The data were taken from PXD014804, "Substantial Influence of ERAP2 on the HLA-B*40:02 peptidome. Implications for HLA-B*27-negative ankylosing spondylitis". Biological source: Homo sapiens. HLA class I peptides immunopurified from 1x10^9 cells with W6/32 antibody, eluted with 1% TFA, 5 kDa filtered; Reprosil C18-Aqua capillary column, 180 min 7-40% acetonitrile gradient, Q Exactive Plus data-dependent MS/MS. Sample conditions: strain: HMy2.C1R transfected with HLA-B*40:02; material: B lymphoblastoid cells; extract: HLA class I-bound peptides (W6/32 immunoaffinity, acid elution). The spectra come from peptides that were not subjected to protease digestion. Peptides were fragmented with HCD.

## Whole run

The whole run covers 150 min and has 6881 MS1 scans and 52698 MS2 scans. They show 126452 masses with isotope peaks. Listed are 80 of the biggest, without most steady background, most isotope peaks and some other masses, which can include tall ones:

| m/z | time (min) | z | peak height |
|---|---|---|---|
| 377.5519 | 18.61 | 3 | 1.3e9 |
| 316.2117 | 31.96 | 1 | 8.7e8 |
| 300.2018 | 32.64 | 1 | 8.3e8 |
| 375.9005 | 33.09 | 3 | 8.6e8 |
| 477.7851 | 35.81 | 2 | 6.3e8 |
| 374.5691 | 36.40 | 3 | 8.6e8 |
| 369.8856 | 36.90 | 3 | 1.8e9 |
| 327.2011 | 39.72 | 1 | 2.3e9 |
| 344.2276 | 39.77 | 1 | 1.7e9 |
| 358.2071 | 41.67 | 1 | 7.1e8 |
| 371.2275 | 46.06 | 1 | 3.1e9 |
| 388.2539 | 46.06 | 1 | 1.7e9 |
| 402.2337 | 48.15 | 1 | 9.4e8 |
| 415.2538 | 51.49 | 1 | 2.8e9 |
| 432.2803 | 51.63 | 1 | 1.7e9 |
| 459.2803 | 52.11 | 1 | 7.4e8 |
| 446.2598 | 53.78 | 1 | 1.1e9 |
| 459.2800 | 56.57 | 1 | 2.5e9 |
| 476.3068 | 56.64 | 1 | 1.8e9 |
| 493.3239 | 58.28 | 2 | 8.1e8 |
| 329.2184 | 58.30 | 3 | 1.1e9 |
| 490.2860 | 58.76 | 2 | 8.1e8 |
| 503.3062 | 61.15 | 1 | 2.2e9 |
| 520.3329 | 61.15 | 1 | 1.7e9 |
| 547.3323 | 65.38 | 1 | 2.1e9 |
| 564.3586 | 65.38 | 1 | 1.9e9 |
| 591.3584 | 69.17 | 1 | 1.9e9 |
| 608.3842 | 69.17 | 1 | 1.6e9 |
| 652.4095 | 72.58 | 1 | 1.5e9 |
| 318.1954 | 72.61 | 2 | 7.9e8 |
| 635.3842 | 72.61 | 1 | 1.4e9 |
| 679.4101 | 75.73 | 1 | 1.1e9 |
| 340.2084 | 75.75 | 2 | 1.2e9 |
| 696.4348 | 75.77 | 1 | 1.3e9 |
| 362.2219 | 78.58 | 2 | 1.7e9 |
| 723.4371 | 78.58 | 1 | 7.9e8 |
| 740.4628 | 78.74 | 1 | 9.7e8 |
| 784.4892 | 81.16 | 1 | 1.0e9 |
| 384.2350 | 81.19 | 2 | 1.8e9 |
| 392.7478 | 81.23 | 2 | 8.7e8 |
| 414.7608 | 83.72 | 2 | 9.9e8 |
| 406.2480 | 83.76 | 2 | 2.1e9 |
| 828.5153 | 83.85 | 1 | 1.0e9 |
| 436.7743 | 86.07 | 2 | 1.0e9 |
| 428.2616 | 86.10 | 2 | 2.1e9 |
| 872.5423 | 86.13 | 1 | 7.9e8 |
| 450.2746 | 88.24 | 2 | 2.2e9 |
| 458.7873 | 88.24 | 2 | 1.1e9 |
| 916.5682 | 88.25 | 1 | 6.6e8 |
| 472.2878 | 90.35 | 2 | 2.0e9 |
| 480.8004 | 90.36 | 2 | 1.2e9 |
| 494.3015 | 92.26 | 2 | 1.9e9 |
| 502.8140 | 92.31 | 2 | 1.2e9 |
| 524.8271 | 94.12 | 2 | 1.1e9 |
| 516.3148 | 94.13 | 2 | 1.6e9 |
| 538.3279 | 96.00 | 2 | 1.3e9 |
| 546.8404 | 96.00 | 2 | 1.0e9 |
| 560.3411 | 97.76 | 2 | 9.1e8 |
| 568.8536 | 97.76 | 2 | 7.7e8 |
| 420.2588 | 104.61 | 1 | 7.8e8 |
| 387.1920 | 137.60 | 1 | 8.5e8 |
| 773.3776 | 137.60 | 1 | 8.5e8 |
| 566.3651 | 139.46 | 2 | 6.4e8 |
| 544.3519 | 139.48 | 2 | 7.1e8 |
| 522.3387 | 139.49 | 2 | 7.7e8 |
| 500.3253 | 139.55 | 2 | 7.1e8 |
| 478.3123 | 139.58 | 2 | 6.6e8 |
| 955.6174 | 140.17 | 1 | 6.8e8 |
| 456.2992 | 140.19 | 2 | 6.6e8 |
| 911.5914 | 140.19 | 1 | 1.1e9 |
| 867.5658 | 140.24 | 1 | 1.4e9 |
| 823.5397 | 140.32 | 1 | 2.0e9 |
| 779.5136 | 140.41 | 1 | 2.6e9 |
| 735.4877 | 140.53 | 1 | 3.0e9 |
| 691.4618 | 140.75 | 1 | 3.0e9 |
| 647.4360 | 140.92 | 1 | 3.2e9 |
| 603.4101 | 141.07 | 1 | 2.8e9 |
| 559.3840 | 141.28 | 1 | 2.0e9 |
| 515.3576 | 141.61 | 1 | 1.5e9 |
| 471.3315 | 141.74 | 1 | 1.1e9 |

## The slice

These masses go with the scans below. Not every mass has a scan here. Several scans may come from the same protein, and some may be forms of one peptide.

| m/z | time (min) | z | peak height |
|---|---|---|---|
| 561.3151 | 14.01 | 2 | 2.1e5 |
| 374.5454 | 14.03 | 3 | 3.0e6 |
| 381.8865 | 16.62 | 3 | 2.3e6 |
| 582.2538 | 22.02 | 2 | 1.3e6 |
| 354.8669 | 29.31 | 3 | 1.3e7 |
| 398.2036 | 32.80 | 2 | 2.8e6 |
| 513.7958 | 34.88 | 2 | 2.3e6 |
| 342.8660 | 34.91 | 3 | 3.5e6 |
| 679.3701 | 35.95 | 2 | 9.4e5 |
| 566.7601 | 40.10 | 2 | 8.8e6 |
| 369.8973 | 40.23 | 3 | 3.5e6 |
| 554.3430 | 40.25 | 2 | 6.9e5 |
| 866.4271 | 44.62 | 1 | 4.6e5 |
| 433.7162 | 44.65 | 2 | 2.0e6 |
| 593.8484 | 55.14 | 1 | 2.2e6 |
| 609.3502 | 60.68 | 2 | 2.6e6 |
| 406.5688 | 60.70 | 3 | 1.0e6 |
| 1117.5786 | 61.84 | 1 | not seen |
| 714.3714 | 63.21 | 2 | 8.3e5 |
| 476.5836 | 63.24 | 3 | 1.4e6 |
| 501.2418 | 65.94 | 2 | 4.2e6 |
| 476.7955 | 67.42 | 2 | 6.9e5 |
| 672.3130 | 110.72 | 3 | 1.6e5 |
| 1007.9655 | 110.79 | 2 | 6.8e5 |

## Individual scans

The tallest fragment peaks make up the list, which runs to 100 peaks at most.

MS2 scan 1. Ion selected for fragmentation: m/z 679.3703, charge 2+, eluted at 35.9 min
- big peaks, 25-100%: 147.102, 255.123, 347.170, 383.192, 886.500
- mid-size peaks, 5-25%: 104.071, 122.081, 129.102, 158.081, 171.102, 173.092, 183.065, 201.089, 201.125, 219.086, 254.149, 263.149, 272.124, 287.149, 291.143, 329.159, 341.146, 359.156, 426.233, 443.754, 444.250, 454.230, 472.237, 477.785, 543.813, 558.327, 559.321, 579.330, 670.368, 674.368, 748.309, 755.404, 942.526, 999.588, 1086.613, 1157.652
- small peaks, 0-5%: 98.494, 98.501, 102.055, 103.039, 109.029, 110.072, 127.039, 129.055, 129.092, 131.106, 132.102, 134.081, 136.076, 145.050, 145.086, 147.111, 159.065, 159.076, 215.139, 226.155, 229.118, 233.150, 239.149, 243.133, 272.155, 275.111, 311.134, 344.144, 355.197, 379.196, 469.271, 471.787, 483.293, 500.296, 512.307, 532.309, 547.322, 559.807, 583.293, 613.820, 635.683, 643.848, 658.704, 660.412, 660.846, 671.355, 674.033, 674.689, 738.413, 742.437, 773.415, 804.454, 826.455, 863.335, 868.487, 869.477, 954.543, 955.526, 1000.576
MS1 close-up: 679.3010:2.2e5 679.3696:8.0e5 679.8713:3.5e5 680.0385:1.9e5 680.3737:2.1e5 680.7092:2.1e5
Best candidate: AEASLPEKKGNTL
Chance of being right: 99%
Source protein: Nucleolar protein 16 (NOP16, Q9Y3C1)
Matched peaks:
886.500  y8
201.089  b2
272.124  b3
579.330  y11++
359.156  b4
341.146  b4-H2O
454.230  b5-H2O
173.092  a2
670.368  parent-H2O++
443.754  y8++
999.588  y9
1086.613  y10
1157.652  y11
472.237  b5
543.813  y10++
869.477  y8-NH3
868.487  y8-H2O
532.309  y5
643.848  y12++
355.197  int PEK
102.055  Imm-E
215.139  y2-H2O
500.296  y9++
132.102  y1
483.293  int PEKK
233.150  y2
660.412  y6
613.820  b12++

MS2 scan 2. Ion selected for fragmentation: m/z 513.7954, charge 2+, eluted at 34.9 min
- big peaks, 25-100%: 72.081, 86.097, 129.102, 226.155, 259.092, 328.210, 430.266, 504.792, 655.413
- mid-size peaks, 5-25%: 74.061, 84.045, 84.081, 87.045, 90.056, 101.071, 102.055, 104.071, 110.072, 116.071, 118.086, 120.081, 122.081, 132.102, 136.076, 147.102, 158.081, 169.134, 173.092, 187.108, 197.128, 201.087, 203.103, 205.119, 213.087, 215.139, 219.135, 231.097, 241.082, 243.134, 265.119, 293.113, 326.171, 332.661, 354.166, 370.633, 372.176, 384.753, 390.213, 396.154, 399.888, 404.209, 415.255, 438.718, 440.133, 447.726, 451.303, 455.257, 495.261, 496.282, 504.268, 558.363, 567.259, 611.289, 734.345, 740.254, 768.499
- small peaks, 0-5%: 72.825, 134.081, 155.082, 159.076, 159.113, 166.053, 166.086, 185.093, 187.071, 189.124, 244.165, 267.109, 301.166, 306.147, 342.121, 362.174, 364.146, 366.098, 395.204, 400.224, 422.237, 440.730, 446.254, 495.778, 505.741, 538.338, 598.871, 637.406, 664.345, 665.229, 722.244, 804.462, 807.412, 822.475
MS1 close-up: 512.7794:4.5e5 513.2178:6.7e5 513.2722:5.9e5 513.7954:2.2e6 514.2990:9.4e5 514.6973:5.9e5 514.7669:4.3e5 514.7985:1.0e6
Best candidate: EEIPKPKSV
Chance of being right: 99%
Source protein: Eukaryotic peptide chain release factor GTP-binding subunit ERF3A (GSPT1, P15170)
Matched peaks:
86.097  Imm-L/I
655.413  y6
259.092  b2
504.792  parent-H2O++
430.266  y4
72.081  Imm-V
226.155  int PK
328.210  y6++
84.081  Imm-K-NH3
231.097  a2
241.082  b2-H2O
205.119  y2
768.499  y7
384.753  y7++
102.055  a1
215.139  int EI-CO
451.303  int PKPK
118.086  y1
84.045  Imm-E-H2O
455.257  b8++
243.134  int EI
372.176  b3
354.166  b3-H2O
558.363  y5
187.108  y2-H2O
637.406  y6-H2O
538.338  int PKPKS
804.462  b7-H2O
446.254  b8-H2O++
822.475  b7

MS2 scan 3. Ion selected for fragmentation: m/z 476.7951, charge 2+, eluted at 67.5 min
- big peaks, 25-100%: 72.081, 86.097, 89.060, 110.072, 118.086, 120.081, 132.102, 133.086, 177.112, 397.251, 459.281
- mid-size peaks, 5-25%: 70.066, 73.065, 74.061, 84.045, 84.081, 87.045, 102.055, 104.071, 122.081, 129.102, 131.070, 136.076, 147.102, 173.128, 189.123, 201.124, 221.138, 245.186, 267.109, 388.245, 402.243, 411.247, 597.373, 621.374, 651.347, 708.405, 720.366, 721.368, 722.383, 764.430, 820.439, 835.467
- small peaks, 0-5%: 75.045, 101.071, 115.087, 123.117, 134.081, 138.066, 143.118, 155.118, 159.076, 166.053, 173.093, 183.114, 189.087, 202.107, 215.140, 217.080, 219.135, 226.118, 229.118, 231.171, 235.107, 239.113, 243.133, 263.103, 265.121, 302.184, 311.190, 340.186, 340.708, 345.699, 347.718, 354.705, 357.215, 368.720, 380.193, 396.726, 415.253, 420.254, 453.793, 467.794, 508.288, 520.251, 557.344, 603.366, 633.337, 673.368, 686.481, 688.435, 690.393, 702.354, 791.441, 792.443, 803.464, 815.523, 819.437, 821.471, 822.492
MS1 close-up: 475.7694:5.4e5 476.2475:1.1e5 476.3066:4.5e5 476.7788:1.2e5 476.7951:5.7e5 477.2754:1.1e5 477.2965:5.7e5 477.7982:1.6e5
Best candidate: HELKLSII
Chance of being right: 99%
Source protein: Dedicator of cytokinesis protein 8 (DOCK8, Q8NF50)
Matched peaks:
86.097  Imm-L/I
132.102  y1
110.072  Imm-H
267.109  b2
411.247  b7++
402.243  b7-H2O++
84.081  Imm-K-NH3
84.045  Imm-E-H2O
708.405  b6
245.186  y2
621.374  b5
102.055  Imm-E
603.366  b5-H2O
686.481  y6
354.705  b6++
345.699  b6-H2O++
690.393  b6-H2O
380.193  b3
508.288  b4
302.184  b5-H2O++
815.523  y7
239.113  a2
467.794  parent-H2O++
311.190  b5++

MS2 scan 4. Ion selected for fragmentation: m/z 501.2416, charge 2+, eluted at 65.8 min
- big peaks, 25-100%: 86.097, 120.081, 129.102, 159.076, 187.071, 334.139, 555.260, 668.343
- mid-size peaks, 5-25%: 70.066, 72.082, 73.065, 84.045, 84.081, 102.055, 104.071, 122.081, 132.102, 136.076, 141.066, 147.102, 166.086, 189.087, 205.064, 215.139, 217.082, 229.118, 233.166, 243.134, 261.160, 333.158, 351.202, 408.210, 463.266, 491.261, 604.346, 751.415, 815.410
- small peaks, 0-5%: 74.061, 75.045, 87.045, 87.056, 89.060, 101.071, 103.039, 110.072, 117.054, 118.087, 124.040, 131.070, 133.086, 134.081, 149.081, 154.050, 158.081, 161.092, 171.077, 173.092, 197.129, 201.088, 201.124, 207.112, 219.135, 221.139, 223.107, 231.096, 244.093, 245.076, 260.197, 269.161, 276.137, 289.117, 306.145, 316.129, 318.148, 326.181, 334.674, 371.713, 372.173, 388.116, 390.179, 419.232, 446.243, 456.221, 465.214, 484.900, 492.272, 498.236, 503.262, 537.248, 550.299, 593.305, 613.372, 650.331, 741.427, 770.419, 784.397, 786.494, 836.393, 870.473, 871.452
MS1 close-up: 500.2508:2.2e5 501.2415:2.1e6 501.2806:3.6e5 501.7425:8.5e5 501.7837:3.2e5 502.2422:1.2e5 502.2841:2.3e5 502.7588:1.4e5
Best candidate: GEFLGM[Oxidation]KGF
Chance of being right: 99%
Source protein: Protein YIPF3 (YIPF3, Q9GZM5)
Matched peaks:
120.081  Imm-F
86.097  Imm-L/I
555.260  y5
187.071  b2
334.139  b3
159.076  a2
668.343  y6
233.166  int FL-CO
351.202  y3
815.410  y7
491.261  y5-CH4SO
166.086  y1
102.055  Imm-E
604.346  y6-CH4SO
84.045  Imm-E-H2O
84.081  Imm-K-NH3
333.158  int GM[Oxidation]K
205.064  int GM[Oxidation]
261.160  int FL
408.210  y7++
751.415  y7-CH4SO
498.236  y4
446.243  int LGM[Oxidation]K
276.137  int M[Oxidation]K
390.179  int GM[Oxidation]KG
318.148  int LGM[Oxidation]
223.107  y2
334.674  y6++
836.393  b8
306.145  a3
316.129  b3-H2O
465.214  int FLGM[Oxidation]

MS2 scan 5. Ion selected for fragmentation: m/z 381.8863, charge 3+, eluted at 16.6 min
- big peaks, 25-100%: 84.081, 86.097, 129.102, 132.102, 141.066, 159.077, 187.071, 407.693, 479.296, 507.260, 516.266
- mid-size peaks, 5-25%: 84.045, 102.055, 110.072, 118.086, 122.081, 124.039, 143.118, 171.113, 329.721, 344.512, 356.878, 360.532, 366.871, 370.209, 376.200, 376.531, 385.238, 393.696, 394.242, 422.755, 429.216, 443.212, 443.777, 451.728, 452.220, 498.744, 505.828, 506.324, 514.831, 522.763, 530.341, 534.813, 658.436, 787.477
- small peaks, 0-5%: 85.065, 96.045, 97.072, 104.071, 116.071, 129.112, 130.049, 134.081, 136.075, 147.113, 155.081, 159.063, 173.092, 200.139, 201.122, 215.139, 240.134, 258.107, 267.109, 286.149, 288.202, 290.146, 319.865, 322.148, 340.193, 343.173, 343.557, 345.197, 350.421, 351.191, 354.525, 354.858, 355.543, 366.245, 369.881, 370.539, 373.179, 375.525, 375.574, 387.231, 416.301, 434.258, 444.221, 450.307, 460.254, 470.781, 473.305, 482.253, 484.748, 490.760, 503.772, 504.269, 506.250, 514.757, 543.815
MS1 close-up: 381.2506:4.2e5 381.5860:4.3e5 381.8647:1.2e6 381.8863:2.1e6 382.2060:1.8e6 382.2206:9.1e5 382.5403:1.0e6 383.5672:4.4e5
Best candidate: GEAVEKNKRL
Chance of being right: 99%
Source protein: Dedicator of cytokinesis protein 8 (DOCK8, Q8NF50)
Matched peaks:
479.296  y8++
86.097  Imm-L/I
159.077  a2
187.071  b2
132.102  y1
84.081  Imm-K-NH3
443.777  y7++
102.055  Imm-E
394.242  y6++
385.238  y6-H2O++
787.477  y6
84.045  Imm-E-H2O
658.436  y5
530.341  y4
534.813  y9-H2O++
329.721  y5++
258.107  b3
470.781  y8-NH3++
416.301  y3
129.112  Imm-R
319.865  y8+++
543.815  y9++
288.202  y2
200.139  y3-NH3++

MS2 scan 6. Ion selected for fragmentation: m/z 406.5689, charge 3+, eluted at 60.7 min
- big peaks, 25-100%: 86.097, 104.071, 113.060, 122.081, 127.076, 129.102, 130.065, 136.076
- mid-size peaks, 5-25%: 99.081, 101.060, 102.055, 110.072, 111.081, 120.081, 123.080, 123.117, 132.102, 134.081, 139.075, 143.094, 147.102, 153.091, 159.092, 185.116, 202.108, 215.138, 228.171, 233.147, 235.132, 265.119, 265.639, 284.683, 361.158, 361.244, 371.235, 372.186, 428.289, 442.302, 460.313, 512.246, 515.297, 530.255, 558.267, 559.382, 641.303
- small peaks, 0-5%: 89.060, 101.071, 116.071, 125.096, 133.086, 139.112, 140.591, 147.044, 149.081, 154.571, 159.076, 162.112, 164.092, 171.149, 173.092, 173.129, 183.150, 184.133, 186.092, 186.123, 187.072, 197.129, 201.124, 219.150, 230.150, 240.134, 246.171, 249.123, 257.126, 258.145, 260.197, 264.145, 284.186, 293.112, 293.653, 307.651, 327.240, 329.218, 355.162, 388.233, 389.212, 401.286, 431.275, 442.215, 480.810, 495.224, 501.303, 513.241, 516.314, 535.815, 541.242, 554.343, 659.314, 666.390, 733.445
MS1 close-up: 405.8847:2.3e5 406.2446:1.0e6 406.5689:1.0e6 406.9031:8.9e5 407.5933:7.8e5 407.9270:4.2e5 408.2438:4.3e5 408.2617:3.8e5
Best candidate: KENWTVVKTL
Chance of being right: 99%
Source protein: Chromatin assembly factor 1 subunit B (CHAF1B, Q13112)
Matched peaks:
86.097  Imm-L/I
460.313  y4
361.244  y3
132.102  y1
559.382  y5
215.138  y2-H2O
233.147  y2
641.303  b5-H2O
102.055  Imm-E
558.267  b4
159.092  Imm-W
442.302  y4-H2O
372.186  b3
659.314  b5
541.242  b4-NH3
258.145  b2
240.134  b2-H2O
355.162  b3-NH3
230.150  a2

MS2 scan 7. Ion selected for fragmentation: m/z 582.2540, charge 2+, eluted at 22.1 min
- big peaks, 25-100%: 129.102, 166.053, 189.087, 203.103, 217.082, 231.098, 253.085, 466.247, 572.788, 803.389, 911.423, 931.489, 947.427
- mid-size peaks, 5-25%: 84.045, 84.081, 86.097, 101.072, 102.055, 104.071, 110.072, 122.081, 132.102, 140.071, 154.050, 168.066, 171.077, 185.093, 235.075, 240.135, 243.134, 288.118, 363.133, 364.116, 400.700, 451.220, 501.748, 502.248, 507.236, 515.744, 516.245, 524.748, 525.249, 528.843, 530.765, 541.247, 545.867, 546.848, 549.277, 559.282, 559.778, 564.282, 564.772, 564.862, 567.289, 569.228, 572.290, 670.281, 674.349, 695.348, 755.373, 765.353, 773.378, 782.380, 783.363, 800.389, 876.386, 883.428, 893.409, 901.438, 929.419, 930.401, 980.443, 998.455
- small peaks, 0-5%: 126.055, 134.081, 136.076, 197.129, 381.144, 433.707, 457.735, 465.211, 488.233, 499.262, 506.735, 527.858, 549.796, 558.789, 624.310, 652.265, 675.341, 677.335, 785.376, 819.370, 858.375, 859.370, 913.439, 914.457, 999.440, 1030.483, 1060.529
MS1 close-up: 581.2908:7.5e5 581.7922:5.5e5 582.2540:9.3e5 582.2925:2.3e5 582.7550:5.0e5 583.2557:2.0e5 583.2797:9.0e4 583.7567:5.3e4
Best candidate: SEAGSHTLQSM[Oxidation]
Chance of being right: 99%
Source protein: HLA class I histocompatibility antigen, B alpha chain (HLA-B, P01889)
Matched peaks:
253.085  y2
189.087  a2
217.082  b2
166.053  y1
911.423  b9
947.427  y9
783.363  b8
86.097  Imm-L/I
765.353  b8-H2O
235.075  y2-H2O
876.386  y8
930.401  y9-NH3
84.045  Imm-E-H2O
670.281  b7
102.055  Imm-E
998.455  b10
883.428  a9
893.409  b9-H2O
110.072  Imm-H
363.133  y3-H2O
101.072  Imm-Q
980.443  b10-H2O
364.116  y3-NH3
288.118  b3
929.419  y9-H2O
569.228  b6
755.373  a8
381.144  y3
652.265  b7-H2O
465.211  y9-H2O++
859.370  y8-NH3
858.375  y8-H2O
819.370  y7
Further peaks fit a co-eluting peptide: TEKEREQEL (2+), giving y1 132.102, b2 231.098, b4 488.233, y5 674.349, b6 773.378, y6 803.389, b7 901.438, y7 931.489, b8 1030.483, y8 1060.529

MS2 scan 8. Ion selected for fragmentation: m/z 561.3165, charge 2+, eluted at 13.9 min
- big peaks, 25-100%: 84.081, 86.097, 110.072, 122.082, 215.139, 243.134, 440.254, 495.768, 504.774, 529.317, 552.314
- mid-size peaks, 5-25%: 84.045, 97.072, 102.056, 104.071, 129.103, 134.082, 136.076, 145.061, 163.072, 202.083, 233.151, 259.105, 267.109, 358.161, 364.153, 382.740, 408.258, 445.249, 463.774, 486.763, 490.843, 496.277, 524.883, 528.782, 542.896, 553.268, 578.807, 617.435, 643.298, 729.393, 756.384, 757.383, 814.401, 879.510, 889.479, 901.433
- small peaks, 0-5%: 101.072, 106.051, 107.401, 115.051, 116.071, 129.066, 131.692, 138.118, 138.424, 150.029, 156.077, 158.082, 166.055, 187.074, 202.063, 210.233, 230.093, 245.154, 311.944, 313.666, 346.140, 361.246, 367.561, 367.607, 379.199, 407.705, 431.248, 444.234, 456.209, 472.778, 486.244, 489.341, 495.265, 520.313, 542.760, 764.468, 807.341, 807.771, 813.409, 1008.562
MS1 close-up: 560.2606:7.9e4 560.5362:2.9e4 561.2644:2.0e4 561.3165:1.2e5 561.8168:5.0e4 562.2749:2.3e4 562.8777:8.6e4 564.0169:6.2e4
Best candidate: IEDM[Oxidation]KKKTL
Chance of being right: 99%
Source protein: Dedicator of cytokinesis protein 8 (DOCK8, Q8NF50)
Matched peaks:
529.317  parent-CH4SO++
86.097  Imm-L/I
504.774  y8++
552.314  parent-H2O++
215.139  a2
243.134  b2
495.768  b8++
440.254  y7++
84.081  Imm-K-NH3
233.151  y2
445.249  b7++
879.510  y7
84.045  Imm-E-H2O
486.763  b8-H2O++
102.056  Imm-E
889.479  b7
358.161  b3
617.435  y5
382.740  y6++
361.246  y3
489.341  y4
472.778  y8-CH4SO++
764.468  y6
431.248  y7-H2O++

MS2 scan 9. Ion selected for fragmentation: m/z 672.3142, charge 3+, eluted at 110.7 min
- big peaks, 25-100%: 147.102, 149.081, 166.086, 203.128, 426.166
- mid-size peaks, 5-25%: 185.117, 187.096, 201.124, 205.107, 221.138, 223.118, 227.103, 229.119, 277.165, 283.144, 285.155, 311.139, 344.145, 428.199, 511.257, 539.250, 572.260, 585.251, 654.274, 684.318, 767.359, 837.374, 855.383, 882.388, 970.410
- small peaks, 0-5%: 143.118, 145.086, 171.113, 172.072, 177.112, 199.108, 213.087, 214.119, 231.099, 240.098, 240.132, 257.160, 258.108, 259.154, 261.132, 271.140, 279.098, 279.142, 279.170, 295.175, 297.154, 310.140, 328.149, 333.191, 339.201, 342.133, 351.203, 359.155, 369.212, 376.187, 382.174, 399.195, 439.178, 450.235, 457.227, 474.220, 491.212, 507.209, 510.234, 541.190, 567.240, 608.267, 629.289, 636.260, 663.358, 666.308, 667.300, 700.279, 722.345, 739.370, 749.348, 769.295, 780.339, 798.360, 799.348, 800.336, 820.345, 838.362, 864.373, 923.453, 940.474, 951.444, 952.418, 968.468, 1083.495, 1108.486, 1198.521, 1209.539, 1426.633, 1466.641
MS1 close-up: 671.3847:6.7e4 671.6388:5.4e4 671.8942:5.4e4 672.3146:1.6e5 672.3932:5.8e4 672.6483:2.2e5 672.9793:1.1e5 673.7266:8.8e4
Best candidate: FYDIDLDPETEQVNGLF
Chance of being right: 99%
Source protein: C-1-tetrahydrofolate synthase, cytoplasmic (MTHFD1, P11586)
Matched peaks:
166.086  y1
426.166  b3
283.144  a2
882.388  b7
654.274  b5
311.139  b2
344.145  int DID
585.251  int PETEQ
511.257  a4
767.359  b6
539.250  b4
285.155  int NGL
684.318  int PETEQV
271.140  int VNG
507.209  int YDID
636.260  b5-H2O
279.170  y2
310.140  int PET-H2O
457.227  int DIDL
359.155  int TEQ
328.149  int PET
1108.486  b9
739.370  a6
1209.539  b10
450.235  y4
666.308  parent-H2O+++
864.373  b7-H2O
1466.641  b12
749.348  b6-H2O
399.195  int QVNG

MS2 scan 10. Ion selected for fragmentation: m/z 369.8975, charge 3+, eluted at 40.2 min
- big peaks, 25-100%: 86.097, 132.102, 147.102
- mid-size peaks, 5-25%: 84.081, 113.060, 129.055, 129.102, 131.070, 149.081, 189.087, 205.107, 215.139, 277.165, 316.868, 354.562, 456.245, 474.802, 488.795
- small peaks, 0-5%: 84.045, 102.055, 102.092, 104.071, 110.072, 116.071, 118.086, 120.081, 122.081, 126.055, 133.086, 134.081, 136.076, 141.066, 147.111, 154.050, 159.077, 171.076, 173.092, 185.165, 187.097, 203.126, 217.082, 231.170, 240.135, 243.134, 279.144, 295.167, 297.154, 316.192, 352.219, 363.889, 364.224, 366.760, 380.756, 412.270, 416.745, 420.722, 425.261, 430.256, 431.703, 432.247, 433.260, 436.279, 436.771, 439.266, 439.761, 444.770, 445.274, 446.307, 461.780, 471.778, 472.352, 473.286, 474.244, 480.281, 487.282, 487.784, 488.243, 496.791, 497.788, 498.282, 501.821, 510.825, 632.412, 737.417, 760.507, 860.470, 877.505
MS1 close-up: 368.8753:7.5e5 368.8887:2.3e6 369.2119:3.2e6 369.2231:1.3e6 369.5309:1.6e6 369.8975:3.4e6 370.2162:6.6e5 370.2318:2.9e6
Best candidate: SEKYKKLVL
Chance of being right: 99%
Source protein: Matrin-3 (MATR3, P43243)
Matched peaks:
86.097  Imm-L/I
132.102  y1
84.081  Imm-K-NH3
488.795  b8++
189.087  a2
446.307  y7++
217.082  b2
136.076  Imm-Y
102.055  Imm-E
501.821  y8-H2O++
84.045  Imm-E-H2O
439.266  b7++
510.825  y8++
430.256  b7-H2O++
173.092  b3++
364.224  parent-NH3+++
231.170  y2
363.889  parent-H2O+++
480.281  b8-NH3++
472.352  y4
877.505  b7

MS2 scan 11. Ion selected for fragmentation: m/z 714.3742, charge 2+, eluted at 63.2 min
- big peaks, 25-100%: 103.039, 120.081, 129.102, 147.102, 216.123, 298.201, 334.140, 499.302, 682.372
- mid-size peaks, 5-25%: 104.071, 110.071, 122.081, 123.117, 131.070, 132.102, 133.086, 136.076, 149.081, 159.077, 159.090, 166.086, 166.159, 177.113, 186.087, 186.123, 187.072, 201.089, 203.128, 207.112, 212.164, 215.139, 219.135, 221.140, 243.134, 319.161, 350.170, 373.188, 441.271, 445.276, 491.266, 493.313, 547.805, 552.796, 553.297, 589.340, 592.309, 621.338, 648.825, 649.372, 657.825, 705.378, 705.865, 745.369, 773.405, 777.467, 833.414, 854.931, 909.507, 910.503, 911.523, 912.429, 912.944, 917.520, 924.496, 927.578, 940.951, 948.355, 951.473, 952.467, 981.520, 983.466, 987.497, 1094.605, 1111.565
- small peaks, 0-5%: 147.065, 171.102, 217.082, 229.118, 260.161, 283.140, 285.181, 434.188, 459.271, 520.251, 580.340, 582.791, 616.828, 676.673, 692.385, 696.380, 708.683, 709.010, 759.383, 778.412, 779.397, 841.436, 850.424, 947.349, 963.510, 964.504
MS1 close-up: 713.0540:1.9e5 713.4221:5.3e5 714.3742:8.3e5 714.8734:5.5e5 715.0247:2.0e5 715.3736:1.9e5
Against scan 4, the neutral mass is about 426.27 Da heavier. The peaks in common include scan 4's b2 and b3. Shifted by that mass: that scan's y2 to 649.372 (y6 here), y3 to 777.467 (y7 here), y4 to 924.496 (y8 here), y5 to 981.520 (y9 here), y6 to 1094.605 (y10 here).
Best candidate: GEFLGM[Oxidation]KGFKGQL
Chance of being right: 99%
Source protein: Protein YIPF3 (YIPF3, Q9GZM5)
Matched peaks:
682.372  parent-CH4SO++
120.081  Imm-F
334.140  b3
981.520  y9
187.072  b2
621.338  y11++
132.102  y1
649.372  y6
243.134  y2-NH3
917.520  y9-CH4SO
648.825  b12++
1111.565  b10
983.466  b9
547.805  y10++
589.340  y11-CH4SO++
705.865  parent-NH3++
777.467  y7
159.077  a2
445.276  y4
924.496  y8
491.266  y9++
1094.605  y10
964.504  y9-NH3
260.161  y2

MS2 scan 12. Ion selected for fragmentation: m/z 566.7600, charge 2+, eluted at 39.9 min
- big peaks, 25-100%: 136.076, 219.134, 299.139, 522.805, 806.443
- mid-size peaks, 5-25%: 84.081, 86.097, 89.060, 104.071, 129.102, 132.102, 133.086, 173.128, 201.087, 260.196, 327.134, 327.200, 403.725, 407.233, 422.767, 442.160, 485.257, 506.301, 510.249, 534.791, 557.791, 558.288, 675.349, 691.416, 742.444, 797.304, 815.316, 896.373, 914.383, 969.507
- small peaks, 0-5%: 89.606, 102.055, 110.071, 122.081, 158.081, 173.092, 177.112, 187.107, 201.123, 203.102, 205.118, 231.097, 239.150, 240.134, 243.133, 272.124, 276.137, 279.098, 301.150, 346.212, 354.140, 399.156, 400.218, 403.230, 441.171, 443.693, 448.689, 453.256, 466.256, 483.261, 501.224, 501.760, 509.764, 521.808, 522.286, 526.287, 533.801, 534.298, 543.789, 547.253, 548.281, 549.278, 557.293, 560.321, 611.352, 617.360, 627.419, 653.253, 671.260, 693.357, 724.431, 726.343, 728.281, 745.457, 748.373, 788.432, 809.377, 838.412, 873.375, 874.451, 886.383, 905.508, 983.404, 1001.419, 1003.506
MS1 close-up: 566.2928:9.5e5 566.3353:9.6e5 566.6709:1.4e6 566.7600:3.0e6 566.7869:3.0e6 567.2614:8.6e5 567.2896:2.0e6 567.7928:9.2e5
Best candidate: SEHSTEGSVSL
Chance of being right: 99%
Source protein: La-related protein 4 (LARP4, Q71RC2)
Matched peaks:
219.134  y2
86.097  Imm-L/I
132.102  y1
797.304  b8-H2O
327.134  b6-H2O++
896.373  b9-H2O
815.316  b8
914.383  b9
110.071  Imm-H
201.123  y2-H2O
671.260  b6
728.281  b7
983.404  b10-H2O
1001.419  b10
354.140  b3
102.055  Imm-E
441.171  b4
886.383  a9
653.253  b6-H2O
399.156  b8-H2O++
448.689  b9-H2O++

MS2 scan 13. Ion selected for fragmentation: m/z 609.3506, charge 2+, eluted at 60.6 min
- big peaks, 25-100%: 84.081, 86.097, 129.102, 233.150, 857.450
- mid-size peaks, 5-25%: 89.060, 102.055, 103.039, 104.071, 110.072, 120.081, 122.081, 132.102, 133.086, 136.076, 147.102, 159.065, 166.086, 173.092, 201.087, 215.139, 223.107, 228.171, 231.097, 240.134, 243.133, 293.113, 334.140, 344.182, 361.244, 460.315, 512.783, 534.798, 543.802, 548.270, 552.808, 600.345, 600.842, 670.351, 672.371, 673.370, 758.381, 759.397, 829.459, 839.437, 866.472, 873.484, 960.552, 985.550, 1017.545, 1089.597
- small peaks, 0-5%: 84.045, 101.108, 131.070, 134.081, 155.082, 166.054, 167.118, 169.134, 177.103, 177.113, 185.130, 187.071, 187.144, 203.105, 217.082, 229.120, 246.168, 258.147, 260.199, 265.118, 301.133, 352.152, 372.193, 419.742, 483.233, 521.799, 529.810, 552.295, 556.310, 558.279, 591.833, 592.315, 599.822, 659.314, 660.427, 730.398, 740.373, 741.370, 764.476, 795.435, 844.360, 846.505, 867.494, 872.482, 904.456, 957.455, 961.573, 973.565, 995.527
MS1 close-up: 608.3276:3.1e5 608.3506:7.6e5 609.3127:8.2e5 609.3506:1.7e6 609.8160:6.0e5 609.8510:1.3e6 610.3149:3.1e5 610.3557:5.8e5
The same neutral mass as scan 6, at another charge and at about the same time. The peaks in common include scan 6's b2, b3, b5, y1, y2, y3 and y4.
Best candidate: KENWTVVKTL
Chance of being right: 99%
Source protein: Chromatin assembly factor 1 subunit B (CHAF1B, Q13112)
Matched peaks:
86.097  Imm-L/I
233.150  y2
857.450  b7
84.081  Imm-K-NH3
543.802  b9++
361.244  y3
985.550  b8
758.381  b6
600.842  parent-NH3++
215.139  y2-H2O
600.345  parent-H2O++
132.102  y1
534.798  b9-H2O++
240.134  b2-H2O
102.055  Imm-E
829.459  a7
960.552  y8
460.315  y4
839.437  b7-H2O
1089.597  y9
84.045  Imm-E-H2O
258.147  b2
659.314  b5
740.373  b6-H2O
660.427  y6
846.505  y7
101.108  a1
372.193  b3

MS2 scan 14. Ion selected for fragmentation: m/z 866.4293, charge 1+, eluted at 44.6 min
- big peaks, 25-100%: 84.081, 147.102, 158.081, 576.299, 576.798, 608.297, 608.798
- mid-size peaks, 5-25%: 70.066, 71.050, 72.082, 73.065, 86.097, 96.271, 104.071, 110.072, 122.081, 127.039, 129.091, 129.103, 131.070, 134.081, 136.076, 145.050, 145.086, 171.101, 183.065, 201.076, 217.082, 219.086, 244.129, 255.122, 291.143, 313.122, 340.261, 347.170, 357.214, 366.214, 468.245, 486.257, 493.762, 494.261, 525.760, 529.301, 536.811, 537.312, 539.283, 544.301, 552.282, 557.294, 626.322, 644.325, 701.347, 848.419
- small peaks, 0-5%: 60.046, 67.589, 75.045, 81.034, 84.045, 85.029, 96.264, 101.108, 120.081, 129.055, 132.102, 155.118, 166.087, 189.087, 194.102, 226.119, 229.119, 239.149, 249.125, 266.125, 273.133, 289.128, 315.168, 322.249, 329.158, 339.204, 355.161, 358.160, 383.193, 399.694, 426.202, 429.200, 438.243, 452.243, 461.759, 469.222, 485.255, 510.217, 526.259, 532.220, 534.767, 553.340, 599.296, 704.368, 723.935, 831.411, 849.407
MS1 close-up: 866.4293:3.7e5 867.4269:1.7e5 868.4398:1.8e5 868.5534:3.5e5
Best candidate: KDIEASGF
Chance of being right: 99%
Source protein: Rho GTPase-activating protein 30 (ARHGAP30, Q7Z6I6)
Matched peaks:
84.081  Imm-K-NH3
557.294  b5
86.097  Imm-L/I
486.257  b4
644.325  b6
848.419  parent-H2O
357.214  b3
701.347  b7
626.322  b6-H2O
244.129  b2
468.245  b4-H2O
539.283  b5-H2O
529.301  a5
849.407  parent-NH3
101.108  a1
60.046  Imm-S
120.081  Imm-F
510.217  y5
84.045  Imm-E-H2O
166.087  y1

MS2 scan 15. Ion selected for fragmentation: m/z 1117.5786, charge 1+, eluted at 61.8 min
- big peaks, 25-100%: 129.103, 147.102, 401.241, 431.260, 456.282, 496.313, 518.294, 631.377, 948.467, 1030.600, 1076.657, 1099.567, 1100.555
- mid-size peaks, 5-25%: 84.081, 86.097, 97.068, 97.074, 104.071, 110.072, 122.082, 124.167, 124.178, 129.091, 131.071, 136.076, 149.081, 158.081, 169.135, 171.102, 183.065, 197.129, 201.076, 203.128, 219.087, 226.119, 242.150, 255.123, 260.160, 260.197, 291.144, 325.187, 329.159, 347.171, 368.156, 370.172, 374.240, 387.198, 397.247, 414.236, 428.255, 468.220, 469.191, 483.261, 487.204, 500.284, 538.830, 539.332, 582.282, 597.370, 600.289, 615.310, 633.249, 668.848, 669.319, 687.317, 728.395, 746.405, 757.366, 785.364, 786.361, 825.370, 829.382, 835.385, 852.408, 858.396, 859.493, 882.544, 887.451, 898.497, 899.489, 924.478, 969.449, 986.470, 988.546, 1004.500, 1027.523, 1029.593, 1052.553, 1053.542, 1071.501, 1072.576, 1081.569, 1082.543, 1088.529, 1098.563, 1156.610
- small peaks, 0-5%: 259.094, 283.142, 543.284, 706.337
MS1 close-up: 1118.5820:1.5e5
Best candidate: EEIDLSGNKL
Chance of being right: 99%
Source protein: PH domain leucine-rich repeat-containing protein phosphatase 1 (PHLPP1, O60346)
Matched peaks:
1099.567  parent-H2O
1100.555  parent-NH3
518.294  y5
631.377  y6
431.260  y4
487.204  b4
86.097  Imm-L/I
746.405  y7
859.493  y8
84.081  Imm-K-NH3
600.289  b5
986.470  b9
687.317  b6
969.449  b9-NH3
669.319  b6-H2O
500.284  y5-H2O
374.240  y3
387.198  int SGNK
582.282  b5-H2O
858.396  b8
988.546  y9
260.197  y2
728.395  y7-H2O
259.094  b2

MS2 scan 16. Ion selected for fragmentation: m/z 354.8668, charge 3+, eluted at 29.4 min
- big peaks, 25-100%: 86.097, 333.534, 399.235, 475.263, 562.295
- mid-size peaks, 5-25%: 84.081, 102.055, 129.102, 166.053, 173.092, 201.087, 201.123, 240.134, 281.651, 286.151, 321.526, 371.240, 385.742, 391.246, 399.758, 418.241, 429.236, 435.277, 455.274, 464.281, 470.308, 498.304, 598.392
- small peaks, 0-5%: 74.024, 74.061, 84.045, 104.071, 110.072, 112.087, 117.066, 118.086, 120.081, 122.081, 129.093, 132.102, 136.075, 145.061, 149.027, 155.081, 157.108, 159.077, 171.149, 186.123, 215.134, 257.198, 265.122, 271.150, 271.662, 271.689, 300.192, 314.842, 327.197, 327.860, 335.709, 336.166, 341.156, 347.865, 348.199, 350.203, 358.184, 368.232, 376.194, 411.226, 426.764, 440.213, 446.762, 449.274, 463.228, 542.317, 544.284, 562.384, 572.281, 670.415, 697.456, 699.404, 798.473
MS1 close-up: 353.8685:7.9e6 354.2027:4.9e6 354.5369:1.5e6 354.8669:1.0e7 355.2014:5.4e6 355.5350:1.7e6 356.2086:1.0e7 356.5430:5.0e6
Best candidate: AEKKIEVVM[Oxidation]
Chance of being right: 90%
Source protein: Protein furry homolog-like (FRYL, O94915)
Matched peaks:
333.534  parent-CH4SO+++
86.097  Imm-L/I
173.092  a2
166.053  y1
84.081  Imm-K-NH3
201.087  b2
102.055  Imm-E
201.123  y2-CH4SO
429.236  y4-CH4SO
670.415  y6-CH4SO
542.317  y5-CH4SO
449.274  b8++
798.473  b7
84.045  Imm-E-H2O
300.192  y3-CH4SO
350.203  b6++
265.122  y2
699.404  b6

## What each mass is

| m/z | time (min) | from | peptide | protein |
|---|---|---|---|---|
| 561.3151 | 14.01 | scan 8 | IEDM[Oxidation]KKKTL | DOCK8 |
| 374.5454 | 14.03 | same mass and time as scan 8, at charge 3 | IEDM[Oxidation]KKKTL | DOCK8 |
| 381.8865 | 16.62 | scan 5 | GEAVEKNKRL | DOCK8 |
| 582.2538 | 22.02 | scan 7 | SEAGSHTLQSM[Oxidation] | HLA-B |
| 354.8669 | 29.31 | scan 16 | AEKKIEVVM[Oxidation] | FRYL |
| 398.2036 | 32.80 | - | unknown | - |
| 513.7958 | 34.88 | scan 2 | EEIPKPKSV | GSPT1 |
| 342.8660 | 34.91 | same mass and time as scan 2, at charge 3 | EEIPKPKSV | GSPT1 |
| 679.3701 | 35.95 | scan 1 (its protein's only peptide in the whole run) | AEASLPEKKGNTL | NOP16 (rests on one peptide) |
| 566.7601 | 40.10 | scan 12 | SEHSTEGSVSL | LARP4 |
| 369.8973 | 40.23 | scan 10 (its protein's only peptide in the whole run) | SEKYKKLVL | MATR3 (rests on one peptide) |
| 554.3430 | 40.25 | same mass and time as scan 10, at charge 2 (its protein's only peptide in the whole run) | SEKYKKLVL | MATR3 (rests on one peptide) |
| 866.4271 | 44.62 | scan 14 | KDIEASGF | ARHGAP30 |
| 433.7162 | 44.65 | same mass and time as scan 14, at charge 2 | KDIEASGF | ARHGAP30 |
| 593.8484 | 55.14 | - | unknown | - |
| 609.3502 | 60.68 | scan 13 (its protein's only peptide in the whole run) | KENWTVVKTL | CHAF1B (rests on one peptide) |
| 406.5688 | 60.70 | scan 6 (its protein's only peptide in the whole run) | KENWTVVKTL | CHAF1B (rests on one peptide) |
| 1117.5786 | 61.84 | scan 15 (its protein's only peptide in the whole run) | EEIDLSGNKL | PHLPP1 (rests on one peptide) |
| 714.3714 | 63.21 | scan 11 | GEFLGM[Oxidation]KGFKGQL | YIPF3 |
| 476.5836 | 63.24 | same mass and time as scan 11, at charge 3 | GEFLGM[Oxidation]KGFKGQL | YIPF3 |
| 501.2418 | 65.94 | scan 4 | GEFLGM[Oxidation]KGF | YIPF3 |
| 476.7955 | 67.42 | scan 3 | HELKLSII | DOCK8 |
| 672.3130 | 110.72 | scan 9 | FYDIDLDPETEQVNGLF | MTHFD1 |
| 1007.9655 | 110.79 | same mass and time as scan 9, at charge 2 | FYDIDLDPETEQVNGLF | MTHFD1 |

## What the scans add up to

- Scans 3, 5 and 8: 3 peptides of Dedicator of cytokinesis protein 8 (DOCK8, Q8NF50). These scans cover residues 771-778, 1949-1957 and 2025-2034 of its 2099 residues.
- Scans 4 and 11: 2 peptides of Protein YIPF3 (YIPF3, Q9GZM5). These scans cover residues 77-89 of its 350 residues.